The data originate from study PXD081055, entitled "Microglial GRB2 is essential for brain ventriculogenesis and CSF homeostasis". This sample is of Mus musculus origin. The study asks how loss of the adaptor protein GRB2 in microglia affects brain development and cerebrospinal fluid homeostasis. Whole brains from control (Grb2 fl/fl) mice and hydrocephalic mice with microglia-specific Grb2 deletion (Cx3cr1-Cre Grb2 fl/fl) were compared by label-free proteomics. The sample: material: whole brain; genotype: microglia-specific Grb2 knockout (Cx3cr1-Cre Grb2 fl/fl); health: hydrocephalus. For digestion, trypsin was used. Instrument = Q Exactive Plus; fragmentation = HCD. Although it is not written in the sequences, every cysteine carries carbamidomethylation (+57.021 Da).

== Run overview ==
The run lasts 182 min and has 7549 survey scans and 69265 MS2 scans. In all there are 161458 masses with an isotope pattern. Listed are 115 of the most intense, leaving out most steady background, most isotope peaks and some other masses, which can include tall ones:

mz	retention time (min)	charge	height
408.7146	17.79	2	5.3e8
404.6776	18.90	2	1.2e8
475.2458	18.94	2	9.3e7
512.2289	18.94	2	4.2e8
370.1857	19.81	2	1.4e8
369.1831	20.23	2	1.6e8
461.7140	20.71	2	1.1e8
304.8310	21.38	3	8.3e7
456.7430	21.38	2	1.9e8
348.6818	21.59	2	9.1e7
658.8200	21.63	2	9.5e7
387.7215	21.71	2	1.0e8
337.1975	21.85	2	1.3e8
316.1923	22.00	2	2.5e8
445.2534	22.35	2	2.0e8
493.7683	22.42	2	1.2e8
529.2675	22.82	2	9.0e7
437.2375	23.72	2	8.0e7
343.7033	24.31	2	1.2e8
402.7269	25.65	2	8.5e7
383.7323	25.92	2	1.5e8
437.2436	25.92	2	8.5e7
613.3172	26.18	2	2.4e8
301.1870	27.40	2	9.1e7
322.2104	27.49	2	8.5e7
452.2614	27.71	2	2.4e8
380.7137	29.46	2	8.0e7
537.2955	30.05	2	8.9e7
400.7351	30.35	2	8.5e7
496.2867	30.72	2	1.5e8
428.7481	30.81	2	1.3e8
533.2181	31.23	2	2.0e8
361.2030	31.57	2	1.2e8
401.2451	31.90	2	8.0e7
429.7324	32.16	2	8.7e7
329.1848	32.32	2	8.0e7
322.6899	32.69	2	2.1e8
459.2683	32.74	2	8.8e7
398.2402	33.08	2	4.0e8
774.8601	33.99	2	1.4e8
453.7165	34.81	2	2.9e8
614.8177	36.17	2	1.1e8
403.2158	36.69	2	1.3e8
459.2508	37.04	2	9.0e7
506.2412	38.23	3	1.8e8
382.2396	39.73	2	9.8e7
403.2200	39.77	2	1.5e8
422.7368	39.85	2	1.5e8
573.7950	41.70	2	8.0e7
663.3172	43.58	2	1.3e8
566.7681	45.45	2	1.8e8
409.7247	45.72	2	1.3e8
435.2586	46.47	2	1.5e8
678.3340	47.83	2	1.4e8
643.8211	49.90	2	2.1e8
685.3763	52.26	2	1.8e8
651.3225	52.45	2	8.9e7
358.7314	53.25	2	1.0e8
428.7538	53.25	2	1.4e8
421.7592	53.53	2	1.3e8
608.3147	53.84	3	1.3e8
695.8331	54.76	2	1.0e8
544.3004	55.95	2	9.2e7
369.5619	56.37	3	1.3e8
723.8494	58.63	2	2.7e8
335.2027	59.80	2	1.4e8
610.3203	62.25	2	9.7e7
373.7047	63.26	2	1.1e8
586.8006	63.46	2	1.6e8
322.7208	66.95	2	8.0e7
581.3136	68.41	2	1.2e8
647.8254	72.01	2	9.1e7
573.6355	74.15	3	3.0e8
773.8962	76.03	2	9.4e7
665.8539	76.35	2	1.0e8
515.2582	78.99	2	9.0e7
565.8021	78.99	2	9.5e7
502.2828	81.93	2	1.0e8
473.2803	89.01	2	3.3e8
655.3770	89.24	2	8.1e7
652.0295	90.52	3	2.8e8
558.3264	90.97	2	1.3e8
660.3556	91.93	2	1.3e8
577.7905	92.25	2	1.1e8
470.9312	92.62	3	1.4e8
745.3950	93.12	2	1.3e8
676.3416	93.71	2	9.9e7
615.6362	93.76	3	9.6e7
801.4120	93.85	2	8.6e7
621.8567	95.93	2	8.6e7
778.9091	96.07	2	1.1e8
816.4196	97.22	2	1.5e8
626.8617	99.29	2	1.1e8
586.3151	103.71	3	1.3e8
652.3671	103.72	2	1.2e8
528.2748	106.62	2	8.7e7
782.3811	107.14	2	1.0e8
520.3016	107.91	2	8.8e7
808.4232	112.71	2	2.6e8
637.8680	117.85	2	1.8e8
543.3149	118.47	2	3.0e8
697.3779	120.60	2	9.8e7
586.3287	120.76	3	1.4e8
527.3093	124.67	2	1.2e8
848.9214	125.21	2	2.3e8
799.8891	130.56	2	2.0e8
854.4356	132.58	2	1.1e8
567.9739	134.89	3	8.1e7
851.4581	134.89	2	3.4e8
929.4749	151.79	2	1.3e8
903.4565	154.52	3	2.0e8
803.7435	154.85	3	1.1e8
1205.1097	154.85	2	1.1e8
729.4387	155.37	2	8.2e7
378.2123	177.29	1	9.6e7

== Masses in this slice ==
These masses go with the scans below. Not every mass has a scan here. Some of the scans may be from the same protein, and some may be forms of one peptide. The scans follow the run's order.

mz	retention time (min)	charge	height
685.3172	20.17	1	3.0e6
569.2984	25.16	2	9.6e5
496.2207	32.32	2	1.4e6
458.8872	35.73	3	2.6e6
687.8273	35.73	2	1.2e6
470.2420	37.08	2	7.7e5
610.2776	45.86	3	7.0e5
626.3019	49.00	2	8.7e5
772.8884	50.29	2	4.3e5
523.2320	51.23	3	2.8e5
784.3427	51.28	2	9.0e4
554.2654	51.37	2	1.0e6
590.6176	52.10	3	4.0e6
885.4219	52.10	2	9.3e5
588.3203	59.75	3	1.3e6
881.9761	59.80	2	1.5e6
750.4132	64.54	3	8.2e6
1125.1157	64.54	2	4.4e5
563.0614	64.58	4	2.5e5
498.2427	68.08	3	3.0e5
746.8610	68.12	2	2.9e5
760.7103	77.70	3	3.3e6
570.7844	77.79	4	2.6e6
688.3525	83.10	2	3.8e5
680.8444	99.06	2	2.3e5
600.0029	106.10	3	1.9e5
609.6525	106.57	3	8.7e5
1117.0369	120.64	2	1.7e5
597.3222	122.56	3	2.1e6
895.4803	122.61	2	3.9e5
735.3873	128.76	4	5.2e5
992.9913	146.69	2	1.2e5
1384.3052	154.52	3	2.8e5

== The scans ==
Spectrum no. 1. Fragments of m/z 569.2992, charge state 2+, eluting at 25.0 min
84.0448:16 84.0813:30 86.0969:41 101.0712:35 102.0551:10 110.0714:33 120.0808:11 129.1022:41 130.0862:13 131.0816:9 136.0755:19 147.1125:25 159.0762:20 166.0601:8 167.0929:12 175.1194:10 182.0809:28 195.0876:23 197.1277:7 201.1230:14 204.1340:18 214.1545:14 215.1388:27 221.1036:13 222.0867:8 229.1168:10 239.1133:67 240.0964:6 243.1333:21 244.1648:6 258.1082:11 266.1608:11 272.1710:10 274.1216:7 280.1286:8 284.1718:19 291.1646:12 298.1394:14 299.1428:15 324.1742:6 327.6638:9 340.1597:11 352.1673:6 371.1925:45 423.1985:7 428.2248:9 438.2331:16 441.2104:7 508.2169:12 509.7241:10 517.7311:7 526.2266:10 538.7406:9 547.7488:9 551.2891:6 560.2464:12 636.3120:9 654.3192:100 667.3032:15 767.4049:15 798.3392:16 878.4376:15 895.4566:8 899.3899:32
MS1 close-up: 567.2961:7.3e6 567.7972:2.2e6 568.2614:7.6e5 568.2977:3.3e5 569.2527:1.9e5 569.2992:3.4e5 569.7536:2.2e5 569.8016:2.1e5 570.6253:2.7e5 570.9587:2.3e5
Assignments:
147.1125 y1 +K
284.1718 y2 +H
428.2248 y4 +GS
654.3192 y6 +PE
327.6638 y6²⁺
895.4566 y8 +QI
243.1333 b2 +LE
371.1925 b3 +Q
129.1022 y1-H2O
130.0862 y1-NH3
266.1608 y2-H2O
636.3120 y6-H2O
878.4376 y8-NH3
215.1388 a2
508.2169 PEGSH internal
84.0448 Imm-E-H2O
84.0813 Imm-K-NH3
86.0969 Imm-L/I
101.0712 Imm-Q
102.0551 Imm-E
110.0714 Imm-H
Sequences that fit:
* LEQIPEGSHK (99%)
Protein: Microtubule-associated protein (Map4, E9PZ43)

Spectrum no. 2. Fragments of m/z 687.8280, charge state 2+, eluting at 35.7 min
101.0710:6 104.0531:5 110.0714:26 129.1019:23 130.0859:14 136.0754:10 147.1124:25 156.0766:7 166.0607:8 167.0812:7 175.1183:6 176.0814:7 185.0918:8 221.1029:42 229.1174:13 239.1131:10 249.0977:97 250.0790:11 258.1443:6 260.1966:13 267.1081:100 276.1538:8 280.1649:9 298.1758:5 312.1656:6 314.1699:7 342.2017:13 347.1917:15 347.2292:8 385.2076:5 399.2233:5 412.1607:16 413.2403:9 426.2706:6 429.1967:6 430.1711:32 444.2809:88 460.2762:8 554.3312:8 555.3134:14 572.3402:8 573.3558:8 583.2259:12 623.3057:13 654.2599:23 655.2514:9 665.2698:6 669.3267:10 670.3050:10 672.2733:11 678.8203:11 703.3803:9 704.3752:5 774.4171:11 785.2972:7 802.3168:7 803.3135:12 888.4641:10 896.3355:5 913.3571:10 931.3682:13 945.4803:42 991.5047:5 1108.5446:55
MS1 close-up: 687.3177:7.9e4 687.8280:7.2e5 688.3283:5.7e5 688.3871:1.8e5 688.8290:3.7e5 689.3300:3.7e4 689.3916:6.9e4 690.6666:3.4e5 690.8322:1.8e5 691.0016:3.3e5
Assignments:
147.1124 y1 +K
260.1966 y2 +I
347.2292 y3 +S
444.2809 y4 +P
572.3402 y5 +Q
703.3803 y6 +M
774.4171 y7 +A
888.4641 y8 +N
945.4803 y9 +G
1108.5446 y10 +Y
623.3057 y11²⁺ +H
267.1081 b2 +EH
430.1711 b3 +Y
672.2733 b6 +GNA
803.3135 b7 +M
931.3682 b8 +Q
129.1019 y1-H2O
130.0859 y1-NH3
426.2706 y4-H2O
554.3312 y5-H2O
555.3134 y5-NH3
249.0977 b2-H2O
412.1607 b3-H2O
583.2259 b5-H2O
654.2599 b6-H2O
655.2514 b6-NH3
785.2972 b7-H2O
913.3571 b8-H2O
239.1131 a2
678.8203 precursor-H2O²⁺
167.0812 PS-H2O internal
185.0918 PS internal
280.1649 PSI-H2O internal
298.1758 PSI internal
101.0710 Imm-Q
104.0531 Imm-M
110.0714 Imm-H
136.0754 Imm-Y
Sequences that fit:
* EHYGNAMQPSIK (99%)
Protein: Phytanoyl-CoA hydroxylase-interacting protein-like (Phyhipl, Q8BGT8)

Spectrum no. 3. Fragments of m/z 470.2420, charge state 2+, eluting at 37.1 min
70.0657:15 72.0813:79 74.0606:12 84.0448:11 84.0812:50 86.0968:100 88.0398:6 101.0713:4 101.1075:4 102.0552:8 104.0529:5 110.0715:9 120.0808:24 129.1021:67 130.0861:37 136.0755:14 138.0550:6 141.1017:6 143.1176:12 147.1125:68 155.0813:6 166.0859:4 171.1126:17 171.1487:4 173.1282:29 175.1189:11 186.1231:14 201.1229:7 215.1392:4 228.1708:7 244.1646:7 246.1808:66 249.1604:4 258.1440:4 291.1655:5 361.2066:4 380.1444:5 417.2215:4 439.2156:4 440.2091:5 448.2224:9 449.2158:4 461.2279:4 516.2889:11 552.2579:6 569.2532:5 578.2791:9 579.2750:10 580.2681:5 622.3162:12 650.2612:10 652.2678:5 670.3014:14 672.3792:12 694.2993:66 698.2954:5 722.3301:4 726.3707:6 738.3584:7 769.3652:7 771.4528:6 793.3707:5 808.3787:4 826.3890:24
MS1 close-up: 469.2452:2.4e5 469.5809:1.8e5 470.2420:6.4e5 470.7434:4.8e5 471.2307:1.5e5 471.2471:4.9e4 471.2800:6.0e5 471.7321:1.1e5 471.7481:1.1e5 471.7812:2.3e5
Assignments:
147.1125 y1 +K
246.1808 y2 +V
361.2066 y3 +D
569.2532 y5 +AD[Cation:Na]
670.3014 y6 +T
769.3652 y7 +V
826.3890 y8 +G
171.1126 b2 +LG
579.2750 b6
694.2993 b7 +D
793.3707 b8 +V
129.1021 y1-H2O
130.0861 y1-NH3
228.1708 y2-H2O
808.3787 y8-H2O
143.1176 a2
173.1282 VT-CO internal
201.1229 VT internal
258.1440 GVT internal
72.0813 Imm-V
74.0606 Imm-T
84.0812 Imm-K-NH3
86.0968 Imm-L/I
88.0398 Imm-D
101.1075 Imm-K
Sequences that fit:
* LGVTADDVK with a sodium ion in place of a proton (+21.982 Da) (unlocalised) (90%)
Protein: Malate dehydrogenase, cytoplasmic (Mdh1, P14152)

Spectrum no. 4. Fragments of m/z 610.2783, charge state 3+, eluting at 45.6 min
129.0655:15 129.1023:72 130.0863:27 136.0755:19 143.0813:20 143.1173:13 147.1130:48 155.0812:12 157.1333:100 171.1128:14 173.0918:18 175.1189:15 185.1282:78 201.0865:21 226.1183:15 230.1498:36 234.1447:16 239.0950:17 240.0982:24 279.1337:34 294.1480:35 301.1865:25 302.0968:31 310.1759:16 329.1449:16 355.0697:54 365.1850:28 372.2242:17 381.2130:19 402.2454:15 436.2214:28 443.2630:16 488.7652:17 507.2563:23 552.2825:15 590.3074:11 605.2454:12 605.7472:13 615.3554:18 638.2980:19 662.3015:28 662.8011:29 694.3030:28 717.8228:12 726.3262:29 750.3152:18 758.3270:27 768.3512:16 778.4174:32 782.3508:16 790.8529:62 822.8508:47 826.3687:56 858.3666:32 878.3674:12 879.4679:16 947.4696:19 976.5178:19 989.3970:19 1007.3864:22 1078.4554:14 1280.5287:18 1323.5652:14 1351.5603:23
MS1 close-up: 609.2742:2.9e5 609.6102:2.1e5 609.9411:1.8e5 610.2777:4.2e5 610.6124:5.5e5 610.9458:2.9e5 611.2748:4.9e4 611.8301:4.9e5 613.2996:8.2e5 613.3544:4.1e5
Assignments:
147.1130 y1 +K
294.1480 y2 +M[Oxidation]
365.1850 y3 +A
436.2214 y4 +A
507.2563 y5 +A
638.2980 y6 +M
694.3030 y12²⁺
758.3270 y13²⁺ +Q
822.8508 y14²⁺ +E
858.3666 y15²⁺ +A
185.1282 b2 +LA
768.3512 b14²⁺
129.1023 y1-H2O
130.0863 y1-NH3
230.1498 y2-CH4SO
301.1865 y3-CH4SO
372.2242 y4-CH4SO
443.2630 y5-CH4SO
662.3015 y12-CH4SO²⁺
726.3262 y13-CH4SO²⁺
790.8529 y14-CH4SO²⁺
826.3687 y15-CH4SO²⁺
157.1333 a2
329.1449 AEQ internal
136.0755 Imm-Y
662.8011 y12-CH4SO²⁺ M+1
Sequences that fit:
* LAEQAERYDDMAAAM[Oxidation]K (98%)
Protein: 14-3-3 protein beta/alpha (Ywhab, Q9CQV8) (or a close relative)

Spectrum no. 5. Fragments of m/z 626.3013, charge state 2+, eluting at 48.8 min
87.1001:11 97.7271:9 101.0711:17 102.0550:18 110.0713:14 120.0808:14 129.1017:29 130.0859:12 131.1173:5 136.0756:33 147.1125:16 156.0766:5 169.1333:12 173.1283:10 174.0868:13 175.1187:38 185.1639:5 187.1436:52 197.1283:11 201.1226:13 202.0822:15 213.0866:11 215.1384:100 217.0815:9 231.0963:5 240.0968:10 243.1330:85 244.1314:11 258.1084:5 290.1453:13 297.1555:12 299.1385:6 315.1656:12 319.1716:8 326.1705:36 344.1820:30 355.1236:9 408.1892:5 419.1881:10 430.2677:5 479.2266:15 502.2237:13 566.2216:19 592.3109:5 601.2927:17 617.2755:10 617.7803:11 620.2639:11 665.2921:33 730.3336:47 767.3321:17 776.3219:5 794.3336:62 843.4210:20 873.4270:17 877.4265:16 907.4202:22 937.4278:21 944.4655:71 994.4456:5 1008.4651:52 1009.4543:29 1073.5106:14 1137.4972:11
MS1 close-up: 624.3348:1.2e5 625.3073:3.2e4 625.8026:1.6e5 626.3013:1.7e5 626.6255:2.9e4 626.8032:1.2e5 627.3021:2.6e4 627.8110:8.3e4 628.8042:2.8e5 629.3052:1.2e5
Assignments:
147.1125 y1 +K
408.1892 y3 +NM[Oxidation]
479.2266 y4 +A
592.3109 y5 +I
937.4278 y8 +SEE
202.0822 b2 +NS
315.1656 b3 +L
129.1017 y1-H2O
130.0859 y1-NH3
873.4270 y8-CH4SO
297.1555 b3-H2O
174.0868 a2
617.7803 precursor-NH3²⁺
102.0550 Imm-E
Sequences that fit:
* NSLSEEIANM[Oxidation]K (85%)
Protein: Liprin-alpha-3 (Ppfia3, P60469)

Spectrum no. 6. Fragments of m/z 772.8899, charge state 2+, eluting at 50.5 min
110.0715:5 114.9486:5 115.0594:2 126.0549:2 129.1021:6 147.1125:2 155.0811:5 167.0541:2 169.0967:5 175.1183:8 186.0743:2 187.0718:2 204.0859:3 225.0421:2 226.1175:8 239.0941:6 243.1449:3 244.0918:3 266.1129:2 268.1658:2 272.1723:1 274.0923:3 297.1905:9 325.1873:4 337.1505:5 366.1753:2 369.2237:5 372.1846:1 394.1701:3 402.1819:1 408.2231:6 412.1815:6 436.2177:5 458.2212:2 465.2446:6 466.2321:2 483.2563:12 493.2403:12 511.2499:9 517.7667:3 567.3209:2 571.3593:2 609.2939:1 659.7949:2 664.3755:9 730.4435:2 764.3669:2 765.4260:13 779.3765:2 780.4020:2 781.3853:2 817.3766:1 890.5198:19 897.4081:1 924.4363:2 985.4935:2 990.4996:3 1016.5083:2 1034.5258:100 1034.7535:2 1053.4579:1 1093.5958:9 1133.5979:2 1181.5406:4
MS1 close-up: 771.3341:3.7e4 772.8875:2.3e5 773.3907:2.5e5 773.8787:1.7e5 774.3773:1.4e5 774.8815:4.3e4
Assignments:
175.1183 y1 +R
272.1723 y2 +P
567.3209 y5 +PPT
664.3755 y6 +P
765.4260 y7 +T
1034.5258 y10 +PGD
517.7667 y10²⁺
1133.5979 y11 +V
187.0718 b2 +GE
244.0918 b3 +G
412.1815 b5 +PA
511.2499 b6 +V
1016.5083 y10-H2O
394.1701 b5-H2O
493.2403 b6-H2O
483.2563 a6
764.3669 precursor-NH3²⁺
155.0811 GP internal
169.0967 PA internal
226.1175 GPA internal
268.1658 PAV internal
325.1873 GPAV internal
Sequences that fit:
* GEGPAVPGDTPPPTPR (99%)
Protein: Liprin-alpha-3 (Ppfia3, P60469)

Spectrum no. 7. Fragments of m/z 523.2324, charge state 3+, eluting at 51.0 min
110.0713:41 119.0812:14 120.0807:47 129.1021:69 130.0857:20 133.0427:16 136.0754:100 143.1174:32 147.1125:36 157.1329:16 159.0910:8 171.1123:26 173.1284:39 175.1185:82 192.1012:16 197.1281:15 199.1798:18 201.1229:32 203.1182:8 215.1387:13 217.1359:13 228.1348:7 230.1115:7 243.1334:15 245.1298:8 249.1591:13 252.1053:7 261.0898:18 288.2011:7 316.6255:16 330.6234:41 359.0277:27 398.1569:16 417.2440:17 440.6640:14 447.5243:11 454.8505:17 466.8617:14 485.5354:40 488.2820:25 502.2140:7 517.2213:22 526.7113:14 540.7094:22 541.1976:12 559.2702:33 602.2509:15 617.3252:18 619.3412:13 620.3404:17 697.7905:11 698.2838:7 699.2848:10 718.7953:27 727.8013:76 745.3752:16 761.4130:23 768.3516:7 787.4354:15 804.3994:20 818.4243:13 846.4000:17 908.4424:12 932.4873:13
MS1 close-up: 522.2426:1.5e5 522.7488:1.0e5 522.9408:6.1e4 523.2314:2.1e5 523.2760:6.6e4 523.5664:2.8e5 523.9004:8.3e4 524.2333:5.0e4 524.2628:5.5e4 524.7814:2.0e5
Assignments:
175.1185 y1 +R
417.2440 y3 +LE
488.2820 y4 +A
617.3252 y5 +E
745.3752 y7 +GA
908.4424 y8 +Y
602.2509 y11²⁺ +GAE[Cation:Ca]
447.5243 y12³⁺ +H
699.2848 y13²⁺ +G
727.8013 y14²⁺ +G
485.5354 y14³⁺
171.1123 b2 +IG
228.1348 b3 +G
330.6234 b7²⁺
440.6640 b9²⁺ +YG
540.7094 b11²⁺ +AE
718.7953 y14-H2O²⁺
143.1174 a2
517.2213 precursor-H2O³⁺
215.1387 LE-CO internal
243.1334 LE internal
110.0713 Imm-H
136.0754 Imm-Y
Sequences that fit:
* IGGHGAEYGAEALER and a calcium ion in place of two protons (+37.947 Da), position not fixed by the fragments (90%)
Protein: Alpha globin 1 (Hba-a1, Q91VB8)

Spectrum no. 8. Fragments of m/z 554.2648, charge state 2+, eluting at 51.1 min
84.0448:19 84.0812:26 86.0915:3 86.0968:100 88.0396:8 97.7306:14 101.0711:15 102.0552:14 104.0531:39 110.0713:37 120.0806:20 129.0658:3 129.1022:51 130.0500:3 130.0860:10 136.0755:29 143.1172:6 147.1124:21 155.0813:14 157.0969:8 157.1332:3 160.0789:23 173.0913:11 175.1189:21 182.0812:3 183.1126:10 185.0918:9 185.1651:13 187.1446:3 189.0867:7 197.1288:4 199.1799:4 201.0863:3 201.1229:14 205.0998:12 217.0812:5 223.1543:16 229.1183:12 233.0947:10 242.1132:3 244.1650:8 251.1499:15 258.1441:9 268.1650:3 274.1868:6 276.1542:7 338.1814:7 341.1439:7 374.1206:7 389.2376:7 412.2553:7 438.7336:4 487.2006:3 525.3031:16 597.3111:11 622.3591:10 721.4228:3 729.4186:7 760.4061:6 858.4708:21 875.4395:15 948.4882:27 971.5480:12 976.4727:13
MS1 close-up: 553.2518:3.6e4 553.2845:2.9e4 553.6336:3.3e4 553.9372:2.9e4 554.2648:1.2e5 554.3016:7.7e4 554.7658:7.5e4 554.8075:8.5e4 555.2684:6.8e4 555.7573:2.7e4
Assignments:
147.1124 y1 +K
276.1542 y2 +E
389.2376 y3 +L
760.4061 y6 +EEI
875.4395 y7 +D
976.4727 y8 +T
233.0947 b2 +MT
129.1022 y1-H2O
130.0860 y1-NH3
258.1441 y2-H2O
205.0998 a2
374.1206 DEE internal
487.2006 DEEI internal
84.0448 Imm-E-H2O
84.0812 Imm-K-NH3
86.0968 Imm-L/I
88.0396 Imm-D
102.0552 Imm-E
104.0531 Imm-M
Sequences that fit:
* MTDEEILEK (99%)
Protein: Serine/threonine-protein kinase PAK 3 (Pak3, Q61036)

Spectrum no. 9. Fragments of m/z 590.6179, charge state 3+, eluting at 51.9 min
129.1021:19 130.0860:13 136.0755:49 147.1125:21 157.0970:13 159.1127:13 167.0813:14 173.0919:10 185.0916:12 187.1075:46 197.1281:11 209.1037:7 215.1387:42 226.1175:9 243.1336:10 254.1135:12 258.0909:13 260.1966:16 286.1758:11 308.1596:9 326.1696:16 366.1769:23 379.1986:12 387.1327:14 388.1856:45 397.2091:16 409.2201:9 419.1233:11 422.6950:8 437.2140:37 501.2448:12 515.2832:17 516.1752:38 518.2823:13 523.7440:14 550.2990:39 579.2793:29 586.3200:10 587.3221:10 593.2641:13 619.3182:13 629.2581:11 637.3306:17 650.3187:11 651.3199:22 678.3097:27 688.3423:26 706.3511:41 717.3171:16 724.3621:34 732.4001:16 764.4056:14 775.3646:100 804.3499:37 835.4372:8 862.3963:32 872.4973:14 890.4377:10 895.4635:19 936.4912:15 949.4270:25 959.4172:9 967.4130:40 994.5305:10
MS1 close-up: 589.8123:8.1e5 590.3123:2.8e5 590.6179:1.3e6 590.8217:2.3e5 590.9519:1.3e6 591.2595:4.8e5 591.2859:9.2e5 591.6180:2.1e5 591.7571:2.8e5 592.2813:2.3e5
Assignments:
147.1125 y1 +K
260.1966 y2 +I
518.2823 y4 +EE
678.3097 y5 +C
775.3646 y6 +P
388.1856 y6²⁺
862.3963 y7 +S
949.4270 y8 +S
523.7440 y9²⁺ +P
366.1769 b3 +LDH
437.2140 b4 +A
550.2990 b5 +L
637.3306 b6 +S
724.3621 b7 +S
129.1021 y1-H2O
130.0860 y1-NH3
422.6950 y7-H2O²⁺
619.3182 b6-H2O
706.3511 b7-H2O
890.4377 b9-H2O
409.2201 a4
157.0970 SP-CO internal
167.0813 SP-H2O internal
185.0916 SP internal
209.1037 HA internal
215.1387 EI-CO internal
243.1336 EI internal
258.0909 PC internal
387.1327 PCE internal
419.1233 CEE internal
516.1752 PCEE internal
629.2581 PCEEI internal
Sequences that fit:
* LDHALSSPSSPCEEIK (99%)
Protein: Phytanoyl-CoA hydroxylase-interacting protein-like (Phyhipl, Q8BGT8)

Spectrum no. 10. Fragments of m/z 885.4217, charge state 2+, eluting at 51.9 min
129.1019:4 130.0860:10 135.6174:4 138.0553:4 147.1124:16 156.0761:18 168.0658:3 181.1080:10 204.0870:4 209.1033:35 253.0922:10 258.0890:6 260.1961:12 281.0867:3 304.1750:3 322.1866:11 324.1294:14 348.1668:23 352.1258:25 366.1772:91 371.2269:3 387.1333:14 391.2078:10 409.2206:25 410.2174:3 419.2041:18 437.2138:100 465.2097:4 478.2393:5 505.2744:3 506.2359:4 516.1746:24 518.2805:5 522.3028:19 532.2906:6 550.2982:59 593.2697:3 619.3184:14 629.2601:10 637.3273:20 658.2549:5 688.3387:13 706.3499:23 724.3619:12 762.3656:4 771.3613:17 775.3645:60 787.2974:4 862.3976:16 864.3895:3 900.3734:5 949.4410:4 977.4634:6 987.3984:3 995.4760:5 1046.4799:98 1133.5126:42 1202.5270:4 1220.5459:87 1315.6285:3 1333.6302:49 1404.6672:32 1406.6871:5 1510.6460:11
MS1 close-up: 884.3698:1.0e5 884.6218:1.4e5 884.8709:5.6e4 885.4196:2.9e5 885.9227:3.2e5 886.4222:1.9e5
The same neutral mass as scan 9, in a different charge state and at about the same time. The peaks in common include scan 9's b5, b6, b7, y1, y2, y4, y6 and y7.
Assignments:
147.1124 y1 +K
260.1961 y2 +I
518.2805 y4 +EE
775.3645 y6 +PC
862.3976 y7 +S
1046.4799 y9 +PS
1133.5126 y10 +S
1220.5459 y11 +S
1333.6302 y12 +L
1404.6672 y13 +A
771.3613 y14²⁺ +H
366.1772 b3 +LDH
437.2138 b4 +A
550.2982 b5 +L
637.3273 b6 +S
724.3619 b7 +S
995.4760 b10 +PSS
1510.6460 b14
129.1019 y1-H2O
130.0860 y1-NH3
371.2269 y3-H2O
1202.5270 y11-H2O
1315.6285 y12-H2O
762.3656 y14-H2O²⁺
348.1668 b3-H2O
419.2041 b4-H2O
532.2906 b5-H2O
619.3184 b6-H2O
706.3499 b7-H2O
977.4634 b10-H2O
409.2206 a4
522.3028 a5
181.1080 HA-CO internal
209.1033 HA internal
253.0922 DH internal
258.0890 PC internal
322.1866 HAL internal
324.1294 DHA internal
387.1333 PCE internal
516.1746 PCEE internal
629.2601 PCEEI internal
Sequences that fit:
* LDHALSSPSSPCEEIK (99%)
Protein: Phytanoyl-CoA hydroxylase-interacting protein-like (Phyhipl, Q8BGT8)

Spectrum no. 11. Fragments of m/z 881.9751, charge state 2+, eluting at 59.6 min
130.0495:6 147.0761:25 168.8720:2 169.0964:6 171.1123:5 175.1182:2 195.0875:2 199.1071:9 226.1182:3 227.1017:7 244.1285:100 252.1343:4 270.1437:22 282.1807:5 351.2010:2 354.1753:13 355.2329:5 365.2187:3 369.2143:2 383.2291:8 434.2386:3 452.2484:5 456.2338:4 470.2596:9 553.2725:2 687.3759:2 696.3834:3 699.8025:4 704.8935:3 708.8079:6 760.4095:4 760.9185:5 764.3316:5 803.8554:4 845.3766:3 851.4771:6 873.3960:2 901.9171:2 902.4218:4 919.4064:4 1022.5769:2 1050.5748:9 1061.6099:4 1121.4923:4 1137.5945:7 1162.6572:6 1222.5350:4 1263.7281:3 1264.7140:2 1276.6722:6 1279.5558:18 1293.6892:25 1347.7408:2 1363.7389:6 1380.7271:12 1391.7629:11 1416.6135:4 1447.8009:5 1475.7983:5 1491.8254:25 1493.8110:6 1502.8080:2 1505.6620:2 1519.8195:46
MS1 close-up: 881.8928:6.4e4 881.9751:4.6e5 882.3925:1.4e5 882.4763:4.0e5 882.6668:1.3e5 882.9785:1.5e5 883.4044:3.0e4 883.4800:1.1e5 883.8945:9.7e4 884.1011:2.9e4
Assignments:
147.0761 y1 +Q
244.1285 y2 +P
1293.6892 y11
1380.7271 y12 +S
1493.8110 y13 +L
199.1071 b2 +TP
270.1437 b3 +A
383.2291 b4 +L
470.2596 b5 +S
851.4771 b8 +PQR
1061.6099 b10 +PL
1162.6572 b11 +T
1391.7629 b13 +TQ
696.3834 b13²⁺
1519.8195 b14 +Q
760.4095 b14²⁺
130.0495 y1-NH3
226.1182 y2-H2O
227.1017 y2-NH3
354.1753 y3-H2O
1050.5748 y9-H2O
1276.6722 y11-NH3
1475.7983 y13-H2O
252.1343 b3-H2O
365.2187 b4-H2O
452.2484 b5-H2O
687.3759 b13-H2O²⁺
1502.8080 b14-NH3
171.1123 a2
355.2329 a4
1491.8254 a14
169.0964 PA internal
282.1807 PAL internal
369.2143 PALS internal
Sequences that fit:
* TPALSPQRPLTTQQPQ (99%)
Protein: Synapsin-2 (Syn2, Q64332)

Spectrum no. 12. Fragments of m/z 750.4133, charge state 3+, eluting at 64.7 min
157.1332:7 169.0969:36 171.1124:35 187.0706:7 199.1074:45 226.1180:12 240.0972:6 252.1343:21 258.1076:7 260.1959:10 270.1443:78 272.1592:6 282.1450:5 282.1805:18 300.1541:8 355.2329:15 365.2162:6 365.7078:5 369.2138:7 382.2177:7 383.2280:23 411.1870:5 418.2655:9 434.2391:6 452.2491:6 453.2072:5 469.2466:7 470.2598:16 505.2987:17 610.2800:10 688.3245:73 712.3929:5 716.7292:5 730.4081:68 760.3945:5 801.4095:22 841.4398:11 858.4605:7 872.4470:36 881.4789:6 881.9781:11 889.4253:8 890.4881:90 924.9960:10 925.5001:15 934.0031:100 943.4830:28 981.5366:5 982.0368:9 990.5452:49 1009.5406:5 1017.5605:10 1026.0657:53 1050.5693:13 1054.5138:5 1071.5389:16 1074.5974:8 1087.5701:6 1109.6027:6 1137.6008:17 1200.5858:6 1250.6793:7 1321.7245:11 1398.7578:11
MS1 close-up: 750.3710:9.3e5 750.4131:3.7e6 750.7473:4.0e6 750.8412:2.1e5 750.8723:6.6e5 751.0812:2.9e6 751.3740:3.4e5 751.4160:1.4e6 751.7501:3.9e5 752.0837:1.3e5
Against scan 11, this peptide measures about 486.28 Da heavier. Recurring here: scan 11's b2, b3, b4 and b5. Shifted by that mass: scan 11's y2 to 730.4081 (y7 here).
Assignments:
260.1959 y2 +LK
418.2655 y4 +GT
505.2987 y5 +S
730.4081 y7 +PQ
365.7078 y7²⁺
858.4605 y8 +Q
1087.5701 y10 +TQ
1398.7578 y13 +PLT
890.4881 y16²⁺ +PQR
934.0031 y17²⁺ +S
990.5452 y18²⁺ +L
1026.0657 y19²⁺ +A
1074.5974 y20²⁺ +P
716.7292 y20³⁺
199.1074 b2 +TP
270.1443 b3 +A
383.2280 b4 +L
470.2598 b5 +S
712.3929 y7-H2O
841.4398 y8-NH3
881.4789 y16-H2O²⁺
881.9781 y16-NH3²⁺
924.9960 y17-H2O²⁺
981.5366 y18-H2O²⁺
982.0368 y18-NH3²⁺
252.1343 b3-H2O
365.2162 b4-H2O
452.2491 b5-H2O
171.1124 a2
355.2329 a4
169.0969 PA internal
226.1180 PQ internal
272.1592 ALS internal
282.1805 PAL internal
369.2138 PALS internal
382.2177 PQR internal
925.5001 y17-H2O²⁺ M+1
Sequences that fit:
* TPALSPQRPLTTQQPQSGTLK (99%)
Protein: Synapsin-2 (Syn2, Q64332)

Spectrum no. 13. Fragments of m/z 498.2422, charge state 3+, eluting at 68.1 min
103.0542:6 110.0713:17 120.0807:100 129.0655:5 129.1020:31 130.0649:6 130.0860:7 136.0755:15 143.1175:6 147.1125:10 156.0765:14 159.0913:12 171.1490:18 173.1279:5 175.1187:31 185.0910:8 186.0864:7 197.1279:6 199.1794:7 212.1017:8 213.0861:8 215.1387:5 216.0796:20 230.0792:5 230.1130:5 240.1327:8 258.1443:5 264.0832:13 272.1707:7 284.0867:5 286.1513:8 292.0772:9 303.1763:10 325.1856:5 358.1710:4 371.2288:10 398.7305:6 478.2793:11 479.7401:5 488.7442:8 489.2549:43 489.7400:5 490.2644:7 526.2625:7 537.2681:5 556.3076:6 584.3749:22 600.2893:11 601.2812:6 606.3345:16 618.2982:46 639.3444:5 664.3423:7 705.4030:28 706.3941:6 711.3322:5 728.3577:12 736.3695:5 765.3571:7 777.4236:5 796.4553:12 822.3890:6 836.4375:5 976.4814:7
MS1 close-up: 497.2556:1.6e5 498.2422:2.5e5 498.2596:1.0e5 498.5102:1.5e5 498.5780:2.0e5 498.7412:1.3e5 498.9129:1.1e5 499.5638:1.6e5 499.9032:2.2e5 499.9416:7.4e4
Assignments:
175.1187 y1 +R
303.1763 y2 +Q
489.2549 y3 +W
618.2982 y4 +E
822.3890 y6 +GF
258.1443 b2 +KE
371.2288 b3 +I
556.3076 b5 +GQ
728.3577 b7 +DG
286.1513 y2-NH3
600.2893 y4-H2O
240.1327 b2-H2O
711.3322 b7-NH3
186.0864 GQ internal
120.0807 Imm-F
159.0913 Imm-W
Sequences that fit:
* KEIGQDGFEWQR (99%)
Protein: Microtubule-associated protein (Map4, E9PZ43)

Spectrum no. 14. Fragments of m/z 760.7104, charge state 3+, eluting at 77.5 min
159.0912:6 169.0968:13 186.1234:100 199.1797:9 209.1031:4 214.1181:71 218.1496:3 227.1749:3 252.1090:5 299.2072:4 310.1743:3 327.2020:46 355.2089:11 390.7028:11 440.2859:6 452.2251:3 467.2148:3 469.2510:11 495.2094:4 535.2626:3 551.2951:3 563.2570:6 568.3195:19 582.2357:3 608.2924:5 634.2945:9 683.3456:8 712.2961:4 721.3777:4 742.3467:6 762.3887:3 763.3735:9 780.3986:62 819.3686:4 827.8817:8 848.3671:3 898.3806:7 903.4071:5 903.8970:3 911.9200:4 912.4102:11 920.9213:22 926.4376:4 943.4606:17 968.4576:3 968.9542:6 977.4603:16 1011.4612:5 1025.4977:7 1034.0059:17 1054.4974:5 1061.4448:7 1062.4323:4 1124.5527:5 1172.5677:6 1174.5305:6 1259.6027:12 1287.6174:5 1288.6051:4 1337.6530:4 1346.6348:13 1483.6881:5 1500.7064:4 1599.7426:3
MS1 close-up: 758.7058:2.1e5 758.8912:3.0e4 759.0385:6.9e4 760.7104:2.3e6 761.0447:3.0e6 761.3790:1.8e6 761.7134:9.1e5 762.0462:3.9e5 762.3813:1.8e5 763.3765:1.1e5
Assignments:
218.1496 y2 +AK
355.2089 y3 +H
469.2510 y4 +N
568.3195 y5 +V
683.3456 y6 +D
780.3986 y7 +P
390.7028 y7²⁺
943.4606 y8 +Y
1172.5677 y10 +TQ
1259.6027 y11 +S
1346.6348 y12 +S
1483.6881 y13 +H
742.3467 y13²⁺
827.8817 y15²⁺ +GN
920.9213 y16²⁺ +W
977.4603 y17²⁺ +I
1034.0059 y18²⁺ +I
214.1181 b2 +NV
327.2020 b3 +I
440.2859 b4 +I
1337.6530 b12
452.2251 y4-NH3
551.2951 y5-NH3
762.3887 y7-H2O
763.3735 y7-NH3
926.4376 y8-NH3
1054.4974 y9-NH3
819.3686 y15-NH3²⁺
911.9200 y16-H2O²⁺
912.4102 y16-NH3²⁺
968.4576 y17-H2O²⁺
968.9542 y17-NH3²⁺
1025.4977 y18-NH3²⁺
310.1743 b3-NH3
186.1234 a2
299.2072 a3
199.1797 II-CO internal
209.1031 HA internal
227.1749 II internal
252.1090 NH internal
495.2094 WGNH internal
563.2570 PDVNH internal
634.2945 PDVNHA internal
159.0912 Imm-W
Sequences that fit:
* NVIIWGNHSSTQYPDVNHAK (99%)
Protein: Malate dehydrogenase, cytoplasmic (Mdh1, P14152)

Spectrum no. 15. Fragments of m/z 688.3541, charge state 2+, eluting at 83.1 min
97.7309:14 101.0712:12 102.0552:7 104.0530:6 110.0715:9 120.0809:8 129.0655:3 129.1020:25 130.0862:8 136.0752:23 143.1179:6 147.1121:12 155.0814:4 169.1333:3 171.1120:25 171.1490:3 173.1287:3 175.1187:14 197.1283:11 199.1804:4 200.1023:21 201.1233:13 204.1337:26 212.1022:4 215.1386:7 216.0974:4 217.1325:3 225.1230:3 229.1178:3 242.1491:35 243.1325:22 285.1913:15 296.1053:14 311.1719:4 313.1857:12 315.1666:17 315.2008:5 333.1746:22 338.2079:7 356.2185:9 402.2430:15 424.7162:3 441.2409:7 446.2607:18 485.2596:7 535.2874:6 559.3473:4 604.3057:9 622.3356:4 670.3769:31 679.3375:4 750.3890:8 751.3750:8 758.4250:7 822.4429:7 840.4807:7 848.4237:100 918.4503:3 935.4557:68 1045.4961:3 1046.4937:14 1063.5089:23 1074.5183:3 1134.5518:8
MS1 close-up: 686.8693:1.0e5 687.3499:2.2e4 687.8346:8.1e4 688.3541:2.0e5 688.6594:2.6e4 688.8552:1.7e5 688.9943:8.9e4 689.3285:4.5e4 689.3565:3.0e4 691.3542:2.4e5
Assignments:
175.1187 y1 +R
402.2430 y3 +LN
604.3057 y5 +SD
751.3750 y6 +F
848.4237 y7 +P
424.7162 y7²⁺
935.4557 y8 +S
1063.5089 y9 +Q
1134.5518 y10 +A
171.1120 b2 +LG
242.1491 b3 +A
313.1857 b4 +A
441.2409 b5 +Q
1045.4961 y9-H2O
1046.4937 y9-NH3
143.1179 a2
285.1913 a4
679.3375 precursor-H2O²⁺
129.0655 GA internal
200.1023 AQ internal
201.1233 DL-CO internal
216.0974 QS internal
229.1178 DL internal
101.0712 Imm-Q
120.0809 Imm-F
Sequences that fit:
* LGAAQSPFSDLNR (99%)
Protein: Protein FAM241B (Fam241b, Q9D882)

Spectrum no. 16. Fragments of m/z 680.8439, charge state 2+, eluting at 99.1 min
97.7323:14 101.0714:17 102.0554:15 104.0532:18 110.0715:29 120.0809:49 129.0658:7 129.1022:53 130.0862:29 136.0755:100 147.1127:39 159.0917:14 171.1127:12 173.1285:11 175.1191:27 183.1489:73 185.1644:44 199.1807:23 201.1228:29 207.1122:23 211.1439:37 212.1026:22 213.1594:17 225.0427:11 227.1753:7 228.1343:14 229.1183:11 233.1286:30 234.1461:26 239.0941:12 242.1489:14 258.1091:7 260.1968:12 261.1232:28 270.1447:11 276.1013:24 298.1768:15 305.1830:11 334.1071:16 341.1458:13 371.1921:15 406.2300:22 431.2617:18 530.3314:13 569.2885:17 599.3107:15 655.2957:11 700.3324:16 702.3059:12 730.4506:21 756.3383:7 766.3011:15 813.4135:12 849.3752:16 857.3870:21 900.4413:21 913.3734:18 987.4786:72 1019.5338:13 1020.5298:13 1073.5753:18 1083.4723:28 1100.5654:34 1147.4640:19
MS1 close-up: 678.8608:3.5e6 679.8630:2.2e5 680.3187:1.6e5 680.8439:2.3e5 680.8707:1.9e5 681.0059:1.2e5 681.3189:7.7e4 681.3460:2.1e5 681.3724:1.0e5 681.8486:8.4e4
Assignments:
147.1127 y1 +K
234.1461 y2 +S
305.1830 y3 +A
406.2300 y4 +T
569.2885 y5 +Y
700.3324 y6 +M
813.4135 y7 +L
900.4413 y8 +S
987.4786 y9 +S
1100.5654 y10 +L
599.3107 y11²⁺ +P
261.1232 b2 +YP
129.1022 y1-H2O
130.0862 y1-NH3
233.1286 a2
298.1768 PLS internal
104.0532 Imm-M
136.0755 Imm-Y
Sequences that fit:
* YPLSSLMYTASK (99%)
Protein: Soluble lamin-associated protein of 75 kDa (Fam169a, Q5XG69)

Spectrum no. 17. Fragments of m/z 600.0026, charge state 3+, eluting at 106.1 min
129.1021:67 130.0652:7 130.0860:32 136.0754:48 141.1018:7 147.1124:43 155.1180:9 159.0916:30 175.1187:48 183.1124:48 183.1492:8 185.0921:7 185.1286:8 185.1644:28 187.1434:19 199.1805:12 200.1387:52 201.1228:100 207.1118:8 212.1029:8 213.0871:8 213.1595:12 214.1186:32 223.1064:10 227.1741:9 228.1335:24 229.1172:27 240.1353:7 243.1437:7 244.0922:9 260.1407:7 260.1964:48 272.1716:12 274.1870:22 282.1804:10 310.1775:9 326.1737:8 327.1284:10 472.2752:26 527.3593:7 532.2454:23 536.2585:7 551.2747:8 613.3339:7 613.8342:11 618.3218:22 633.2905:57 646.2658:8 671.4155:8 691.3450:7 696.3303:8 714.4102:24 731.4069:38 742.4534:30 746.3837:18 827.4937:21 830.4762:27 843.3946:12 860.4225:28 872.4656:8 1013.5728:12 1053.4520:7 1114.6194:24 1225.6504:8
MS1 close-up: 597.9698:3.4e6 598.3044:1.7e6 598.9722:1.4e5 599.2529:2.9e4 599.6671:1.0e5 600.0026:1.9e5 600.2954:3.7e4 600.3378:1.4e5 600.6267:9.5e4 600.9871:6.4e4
Assignments:
147.1124 y1 +K
260.1964 y2 +I
472.2752 y4 +PD
714.4102 y6 +NK
827.4937 y7 +I
1013.5728 y8 +W
1114.6194 y9 +T
229.1172 b2 +EV
129.1021 y1-H2O
130.0860 y1-NH3
1225.6504 y10-NH3
613.3339 y10-NH3²⁺
310.1775 b3-H2O
201.1228 a2
159.0916 Imm-W
613.8342 y10-NH3²⁺ M+1
Sequences that fit:
* EVVNIQTWINKPDIK as its M+1 isotope (99%)
Protein: TBC1 domain family member 23 (Tbc1d23, Q8K0F1)

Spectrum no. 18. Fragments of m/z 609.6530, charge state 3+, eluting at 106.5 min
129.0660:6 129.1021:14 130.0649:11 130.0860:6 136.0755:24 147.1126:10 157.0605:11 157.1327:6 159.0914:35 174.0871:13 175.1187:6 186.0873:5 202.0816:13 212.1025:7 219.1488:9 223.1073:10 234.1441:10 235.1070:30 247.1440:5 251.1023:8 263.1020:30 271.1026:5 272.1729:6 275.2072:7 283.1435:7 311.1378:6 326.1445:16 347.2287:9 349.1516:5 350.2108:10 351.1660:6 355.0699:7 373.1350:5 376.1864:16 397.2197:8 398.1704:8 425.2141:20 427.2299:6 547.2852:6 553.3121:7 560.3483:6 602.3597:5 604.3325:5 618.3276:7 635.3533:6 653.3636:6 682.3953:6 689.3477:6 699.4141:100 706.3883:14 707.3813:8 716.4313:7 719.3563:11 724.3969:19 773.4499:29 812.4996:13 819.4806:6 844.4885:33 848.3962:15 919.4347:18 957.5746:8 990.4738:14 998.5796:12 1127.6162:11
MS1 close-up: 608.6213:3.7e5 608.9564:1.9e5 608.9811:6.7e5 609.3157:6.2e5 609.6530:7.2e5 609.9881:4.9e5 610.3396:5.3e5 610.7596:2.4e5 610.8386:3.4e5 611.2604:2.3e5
Assignments:
147.1126 y1 +K
234.1441 y2 +S
347.2287 y3 +L
604.3325 y5 +EQ
719.3563 y6 +D
848.3962 y7 +E
919.4347 y8 +A
990.4738 y9 +A
653.3636 b7
724.3969 b8 +A
129.1021 y1-H2O
130.0860 y1-NH3
351.1660 b4-NH3
635.3533 b7-H2O
706.3883 b8-H2O
373.1350 DEQ internal
Sequences that fit:
* QPAALTAALAAEDEQLSK (99%)
Protein: Microtubule-associated protein (Map4, E9PZ43)

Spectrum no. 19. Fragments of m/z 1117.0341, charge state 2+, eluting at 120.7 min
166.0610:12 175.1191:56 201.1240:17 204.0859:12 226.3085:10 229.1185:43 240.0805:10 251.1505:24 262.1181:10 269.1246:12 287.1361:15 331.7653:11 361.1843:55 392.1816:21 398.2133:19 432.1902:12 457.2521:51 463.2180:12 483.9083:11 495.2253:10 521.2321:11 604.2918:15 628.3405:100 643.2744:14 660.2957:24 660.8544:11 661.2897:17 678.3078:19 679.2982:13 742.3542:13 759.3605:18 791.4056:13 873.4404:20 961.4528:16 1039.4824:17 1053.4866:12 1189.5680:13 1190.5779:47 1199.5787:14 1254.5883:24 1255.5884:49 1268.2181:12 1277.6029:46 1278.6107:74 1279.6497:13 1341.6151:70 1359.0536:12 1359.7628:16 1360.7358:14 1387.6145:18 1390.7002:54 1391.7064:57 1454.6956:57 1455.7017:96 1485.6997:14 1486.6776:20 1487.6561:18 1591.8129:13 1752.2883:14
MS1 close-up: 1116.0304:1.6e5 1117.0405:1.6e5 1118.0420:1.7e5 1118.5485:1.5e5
Assignments: nothing assigned
Sequences that fit: no peptide assigned
A peptide near this m/z would explain some peaks: DLYANTVLSGGTTM[Oxidation]YPGIADR/2 at m/z 1116.03, with y1 175.1191, b2 229.1185, y3 361.1843, b3 392.1816, b4 463.2180, y6 628.3405, b6 678.3078, y7 791.4056, y9 1039.4824, y13 1341.6151, y14 1454.6956

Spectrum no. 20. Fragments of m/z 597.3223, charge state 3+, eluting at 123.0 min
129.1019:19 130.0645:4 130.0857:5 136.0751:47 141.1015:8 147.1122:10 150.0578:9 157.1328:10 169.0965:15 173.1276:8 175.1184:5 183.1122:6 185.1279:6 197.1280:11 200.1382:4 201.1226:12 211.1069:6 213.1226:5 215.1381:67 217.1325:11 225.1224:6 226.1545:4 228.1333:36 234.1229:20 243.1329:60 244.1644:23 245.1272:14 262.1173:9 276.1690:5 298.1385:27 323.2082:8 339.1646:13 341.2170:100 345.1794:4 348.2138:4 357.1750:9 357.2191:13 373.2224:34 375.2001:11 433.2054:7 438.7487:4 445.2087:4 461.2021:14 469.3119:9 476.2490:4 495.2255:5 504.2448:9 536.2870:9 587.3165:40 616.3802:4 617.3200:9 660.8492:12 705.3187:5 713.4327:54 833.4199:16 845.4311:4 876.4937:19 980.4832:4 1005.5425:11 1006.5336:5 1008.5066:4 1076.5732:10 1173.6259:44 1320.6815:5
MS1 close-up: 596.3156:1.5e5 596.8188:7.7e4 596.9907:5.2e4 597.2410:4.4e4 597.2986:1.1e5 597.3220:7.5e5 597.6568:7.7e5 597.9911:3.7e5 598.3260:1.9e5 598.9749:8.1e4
Assignments:
147.1122 y1 +K
244.1644 y2 +P
341.2170 y3 +P
469.3119 y4 +K
616.3802 y5 +F
713.4327 y6 +P
357.2191 y6²⁺
876.4937 y7 +Y
438.7487 y7²⁺
1005.5425 y8 +E
1076.5732 y9 +A
1173.6259 y10 +P
587.3165 y10²⁺
1320.6815 y11 +F
660.8492 y11²⁺
243.1329 b2 +IE
129.1019 y1-H2O
130.0857 y1-NH3
226.1545 y2-H2O
323.2082 y3-H2O
225.1224 b2-H2O
215.1381 a2
141.1015 PA-CO internal
169.0965 PA internal
200.1382 IN-CO internal
217.1325 FP-CO internal
228.1333 IN internal
234.1229 NF-CO internal
245.1272 FP internal
262.1173 NF internal
276.1690 FK internal
298.1385 PAE internal
339.1646 EIN-H2O internal
357.1750 EIN internal
373.2224 PFK internal
375.2001 INF internal
445.2087 FPAE internal
461.2021 PAEY internal
504.2448 EINF internal
536.2870 YPFK internal
705.3187 PAEYPF internal
136.0751 Imm-Y
Sequences that fit:
* IEINFPAEYPFKPPK (99%)
Protein: Ubiquitin-conjugating enzyme E2 L3 (Ube2l3, P68037)

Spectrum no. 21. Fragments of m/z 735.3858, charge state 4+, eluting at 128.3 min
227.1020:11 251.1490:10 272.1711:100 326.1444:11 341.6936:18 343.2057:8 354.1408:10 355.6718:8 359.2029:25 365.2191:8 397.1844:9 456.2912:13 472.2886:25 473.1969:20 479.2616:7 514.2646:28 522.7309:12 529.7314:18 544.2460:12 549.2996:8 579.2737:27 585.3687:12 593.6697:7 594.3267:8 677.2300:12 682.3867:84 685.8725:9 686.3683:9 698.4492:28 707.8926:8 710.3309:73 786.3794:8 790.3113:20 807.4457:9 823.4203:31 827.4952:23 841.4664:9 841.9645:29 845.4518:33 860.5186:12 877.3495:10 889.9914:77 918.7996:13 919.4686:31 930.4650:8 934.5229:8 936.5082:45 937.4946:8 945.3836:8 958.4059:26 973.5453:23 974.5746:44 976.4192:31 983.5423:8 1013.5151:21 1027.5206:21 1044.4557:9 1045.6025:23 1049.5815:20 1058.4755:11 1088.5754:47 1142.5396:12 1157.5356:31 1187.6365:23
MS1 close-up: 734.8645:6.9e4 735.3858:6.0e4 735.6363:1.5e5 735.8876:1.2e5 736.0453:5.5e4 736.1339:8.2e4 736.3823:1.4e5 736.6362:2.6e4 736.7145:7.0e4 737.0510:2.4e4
Assignments:
343.2057 y3 +PAR
456.2912 y4 +L
682.3867 y6 +PE
341.6936 y6²⁺
845.4518 y7 +Y
973.5453 y8 +K
1088.5754 y9 +D
1187.6365 y10 +V
594.3267 y10²⁺
707.8926 y12²⁺ +NL
841.4664 y15²⁺ +PAV
889.9914 y16²⁺ +P
593.6697 y16³⁺
918.7996 y24³⁺
1142.5396 b10-H2O
365.2191 VPPA internal
479.2616 PPAVN internal
Sequences that fit:
* ALSECYHLSVPPAVNLVDKYPELPAR (90%)
Protein: Microtubule-associated protein (Map4, E9PZ43)

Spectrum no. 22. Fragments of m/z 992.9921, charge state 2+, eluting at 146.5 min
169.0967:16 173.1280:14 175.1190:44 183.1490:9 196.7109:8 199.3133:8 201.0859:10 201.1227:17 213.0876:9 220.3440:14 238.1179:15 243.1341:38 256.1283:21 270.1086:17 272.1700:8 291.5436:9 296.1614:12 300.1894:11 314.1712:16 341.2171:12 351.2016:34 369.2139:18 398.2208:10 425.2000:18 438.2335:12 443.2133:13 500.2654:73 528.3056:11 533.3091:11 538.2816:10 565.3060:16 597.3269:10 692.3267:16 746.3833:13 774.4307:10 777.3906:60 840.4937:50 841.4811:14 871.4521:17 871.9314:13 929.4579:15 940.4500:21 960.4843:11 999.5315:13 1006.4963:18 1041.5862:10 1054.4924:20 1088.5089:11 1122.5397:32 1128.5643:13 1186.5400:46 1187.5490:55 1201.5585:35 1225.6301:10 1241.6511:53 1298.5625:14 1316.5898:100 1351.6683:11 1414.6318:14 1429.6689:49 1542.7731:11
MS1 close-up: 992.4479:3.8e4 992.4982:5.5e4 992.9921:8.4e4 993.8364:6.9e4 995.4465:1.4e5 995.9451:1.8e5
Assignments:
175.1190 y1 +R
565.3060 y4 +QYV
777.3906 y6 +PD
940.4500 y7 +Y
1054.4924 y8 +N
1201.5585 y9 +F
1316.5898 y10 +D
1429.6689 y11 +L
1542.7731 y12 +L
201.0859 b2 +EA
314.1712 b3 +L
443.2133 b4 +E
1298.5625 y10-H2O
296.1614 b3-H2O
425.2000 b4-H2O
538.2816 b5-H2O
Sequences that fit:
* EALELLDFNYPDQYVR (90%)
Protein: Phosphatidylinositol 4,5-bisphosphate 3-kinase catalytic subunit beta isoform (Pik3cb, Q8BTI9)

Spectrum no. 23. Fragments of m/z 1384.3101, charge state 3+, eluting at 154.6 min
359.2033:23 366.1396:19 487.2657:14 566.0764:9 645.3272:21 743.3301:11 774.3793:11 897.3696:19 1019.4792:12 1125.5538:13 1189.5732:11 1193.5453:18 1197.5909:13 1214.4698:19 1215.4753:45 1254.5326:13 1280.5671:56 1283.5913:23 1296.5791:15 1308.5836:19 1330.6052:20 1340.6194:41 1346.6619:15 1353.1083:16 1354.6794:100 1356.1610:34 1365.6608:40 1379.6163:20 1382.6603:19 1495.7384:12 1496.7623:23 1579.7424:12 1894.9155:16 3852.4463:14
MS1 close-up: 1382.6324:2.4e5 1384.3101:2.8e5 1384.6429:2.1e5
Assignments:
359.2033 y3 +PSR
487.2657 y4 +Q
645.3272 y6 +GT
774.3793 y7 +E
1019.4792 y10 +SSA
1193.5453 y12 +SS
1280.5671 y13 +S
1379.6163 y14 +V
1579.7424 y16 +SL
1894.9155 y19 +PFA
897.3696 b7
Sequences that fit:
* M[Oxidation]YTDIQEPMLNAAQEQFGGNPFASLVSSSSSAEGTQPSR as its M+2 isotope (75%)
* M[Oxidation]YTDIQEPMLN[Deamidated]AAQEQFGGNPFASLVSSSSSAEGTQPSR as its M+1 isotope (5%)
Protein: Ubiquilin-1 (Ubqln1, Q8R317), if the peptide is right

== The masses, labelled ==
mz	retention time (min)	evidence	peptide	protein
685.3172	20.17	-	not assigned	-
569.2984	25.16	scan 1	LEQIPEGSHK	Map4
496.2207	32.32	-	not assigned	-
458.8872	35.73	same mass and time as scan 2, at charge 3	EHYGNAMQPSIK	Phyhipl
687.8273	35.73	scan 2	EHYGNAMQPSIK	Phyhipl
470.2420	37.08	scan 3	LGVTADDVK with a sodium ion in place of a proton (+21.982 Da) (unlocalised)	Mdh1
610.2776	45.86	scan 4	LAEQAERYDDMAAAM[Oxidation]K	Ywhab (or a close relative)
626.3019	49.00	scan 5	NSLSEEIANM[Oxidation]K	Ppfia3
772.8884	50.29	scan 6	GEGPAVPGDTPPPTPR	Ppfia3
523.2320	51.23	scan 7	IGGHGAEYGAEALER with a calcium ion in place of two protons (+37.947 Da) (unlocalised)	Hba-a1
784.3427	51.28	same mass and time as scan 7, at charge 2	IGGHGAEYGAEALER plus a calcium ion in place of two protons (+37.947 Da), site not determined	Hba-a1
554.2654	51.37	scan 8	MTDEEILEK	Pak3
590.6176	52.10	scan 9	LDHALSSPSSPCEEIK	Phyhipl
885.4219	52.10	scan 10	LDHALSSPSSPCEEIK	Phyhipl
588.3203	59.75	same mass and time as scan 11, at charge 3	TPALSPQRPLTTQQPQ	Syn2
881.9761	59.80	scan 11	TPALSPQRPLTTQQPQ	Syn2
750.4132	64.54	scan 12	TPALSPQRPLTTQQPQSGTLK	Syn2
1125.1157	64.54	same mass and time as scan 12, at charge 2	TPALSPQRPLTTQQPQSGTLK	Syn2
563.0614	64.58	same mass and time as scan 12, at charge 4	TPALSPQRPLTTQQPQSGTLK	Syn2
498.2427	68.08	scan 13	KEIGQDGFEWQR	Map4
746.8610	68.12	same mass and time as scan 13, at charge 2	KEIGQDGFEWQR	Map4
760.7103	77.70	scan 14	NVIIWGNHSSTQYPDVNHAK	Mdh1
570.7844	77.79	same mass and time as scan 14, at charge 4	NVIIWGNHSSTQYPDVNHAK	Mdh1
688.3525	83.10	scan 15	LGAAQSPFSDLNR	Fam241b
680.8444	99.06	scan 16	YPLSSLMYTASK	Fam169a
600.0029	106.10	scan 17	EVVNIQTWINKPDIK as its M+1 isotope	Tbc1d23
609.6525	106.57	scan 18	QPAALTAALAAEDEQLSK	Map4
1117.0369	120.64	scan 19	not assigned	-
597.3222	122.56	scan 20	IEINFPAEYPFKPPK	Ube2l3
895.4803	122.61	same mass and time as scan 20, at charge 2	IEINFPAEYPFKPPK	Ube2l3
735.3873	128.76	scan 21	ALSECYHLSVPPAVNLVDKYPELPAR	Map4
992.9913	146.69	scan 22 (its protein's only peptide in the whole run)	EALELLDFNYPDQYVR	Pik3cb (rests on one peptide)
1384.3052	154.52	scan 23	M[Oxidation]YTDIQEPMLNAAQEQFGGNPFASLVSSSSSAEGTQPSR as its M+2 isotope (uncertain)	Ubqln1, if the peptide is right

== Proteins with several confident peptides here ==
- Scans 1, 13, 18 and 21: 4 peptides of Microtubule-associated protein (Map4, E9PZ43). These scans cover residues 7-24, 36-47, 296-321 and 421-430 of its 933 residues.
- Scans 2, 9 and 10: 2 peptides of Phytanoyl-CoA hydroxylase-interacting protein-like (Phyhipl, Q8BGT8). These scans cover residues 6-21 and 199-210 of its 375 residues.
- Scans 3 and 14: 2 peptides of Malate dehydrogenase, cytoplasmic (Mdh1, P14152). These scans cover residues 171-199 of its 334 residues.
- Scans 5 and 6: 2 peptides of Liprin-alpha-3 (Ppfia3, P60469). These scans cover residues 460-470 and 705-720 of its 1194 residues.
- Scans 11 and 12: 2 peptides of Synapsin-2 (Syn2, Q64332). These scans cover residues 422-442 of its 586 residues.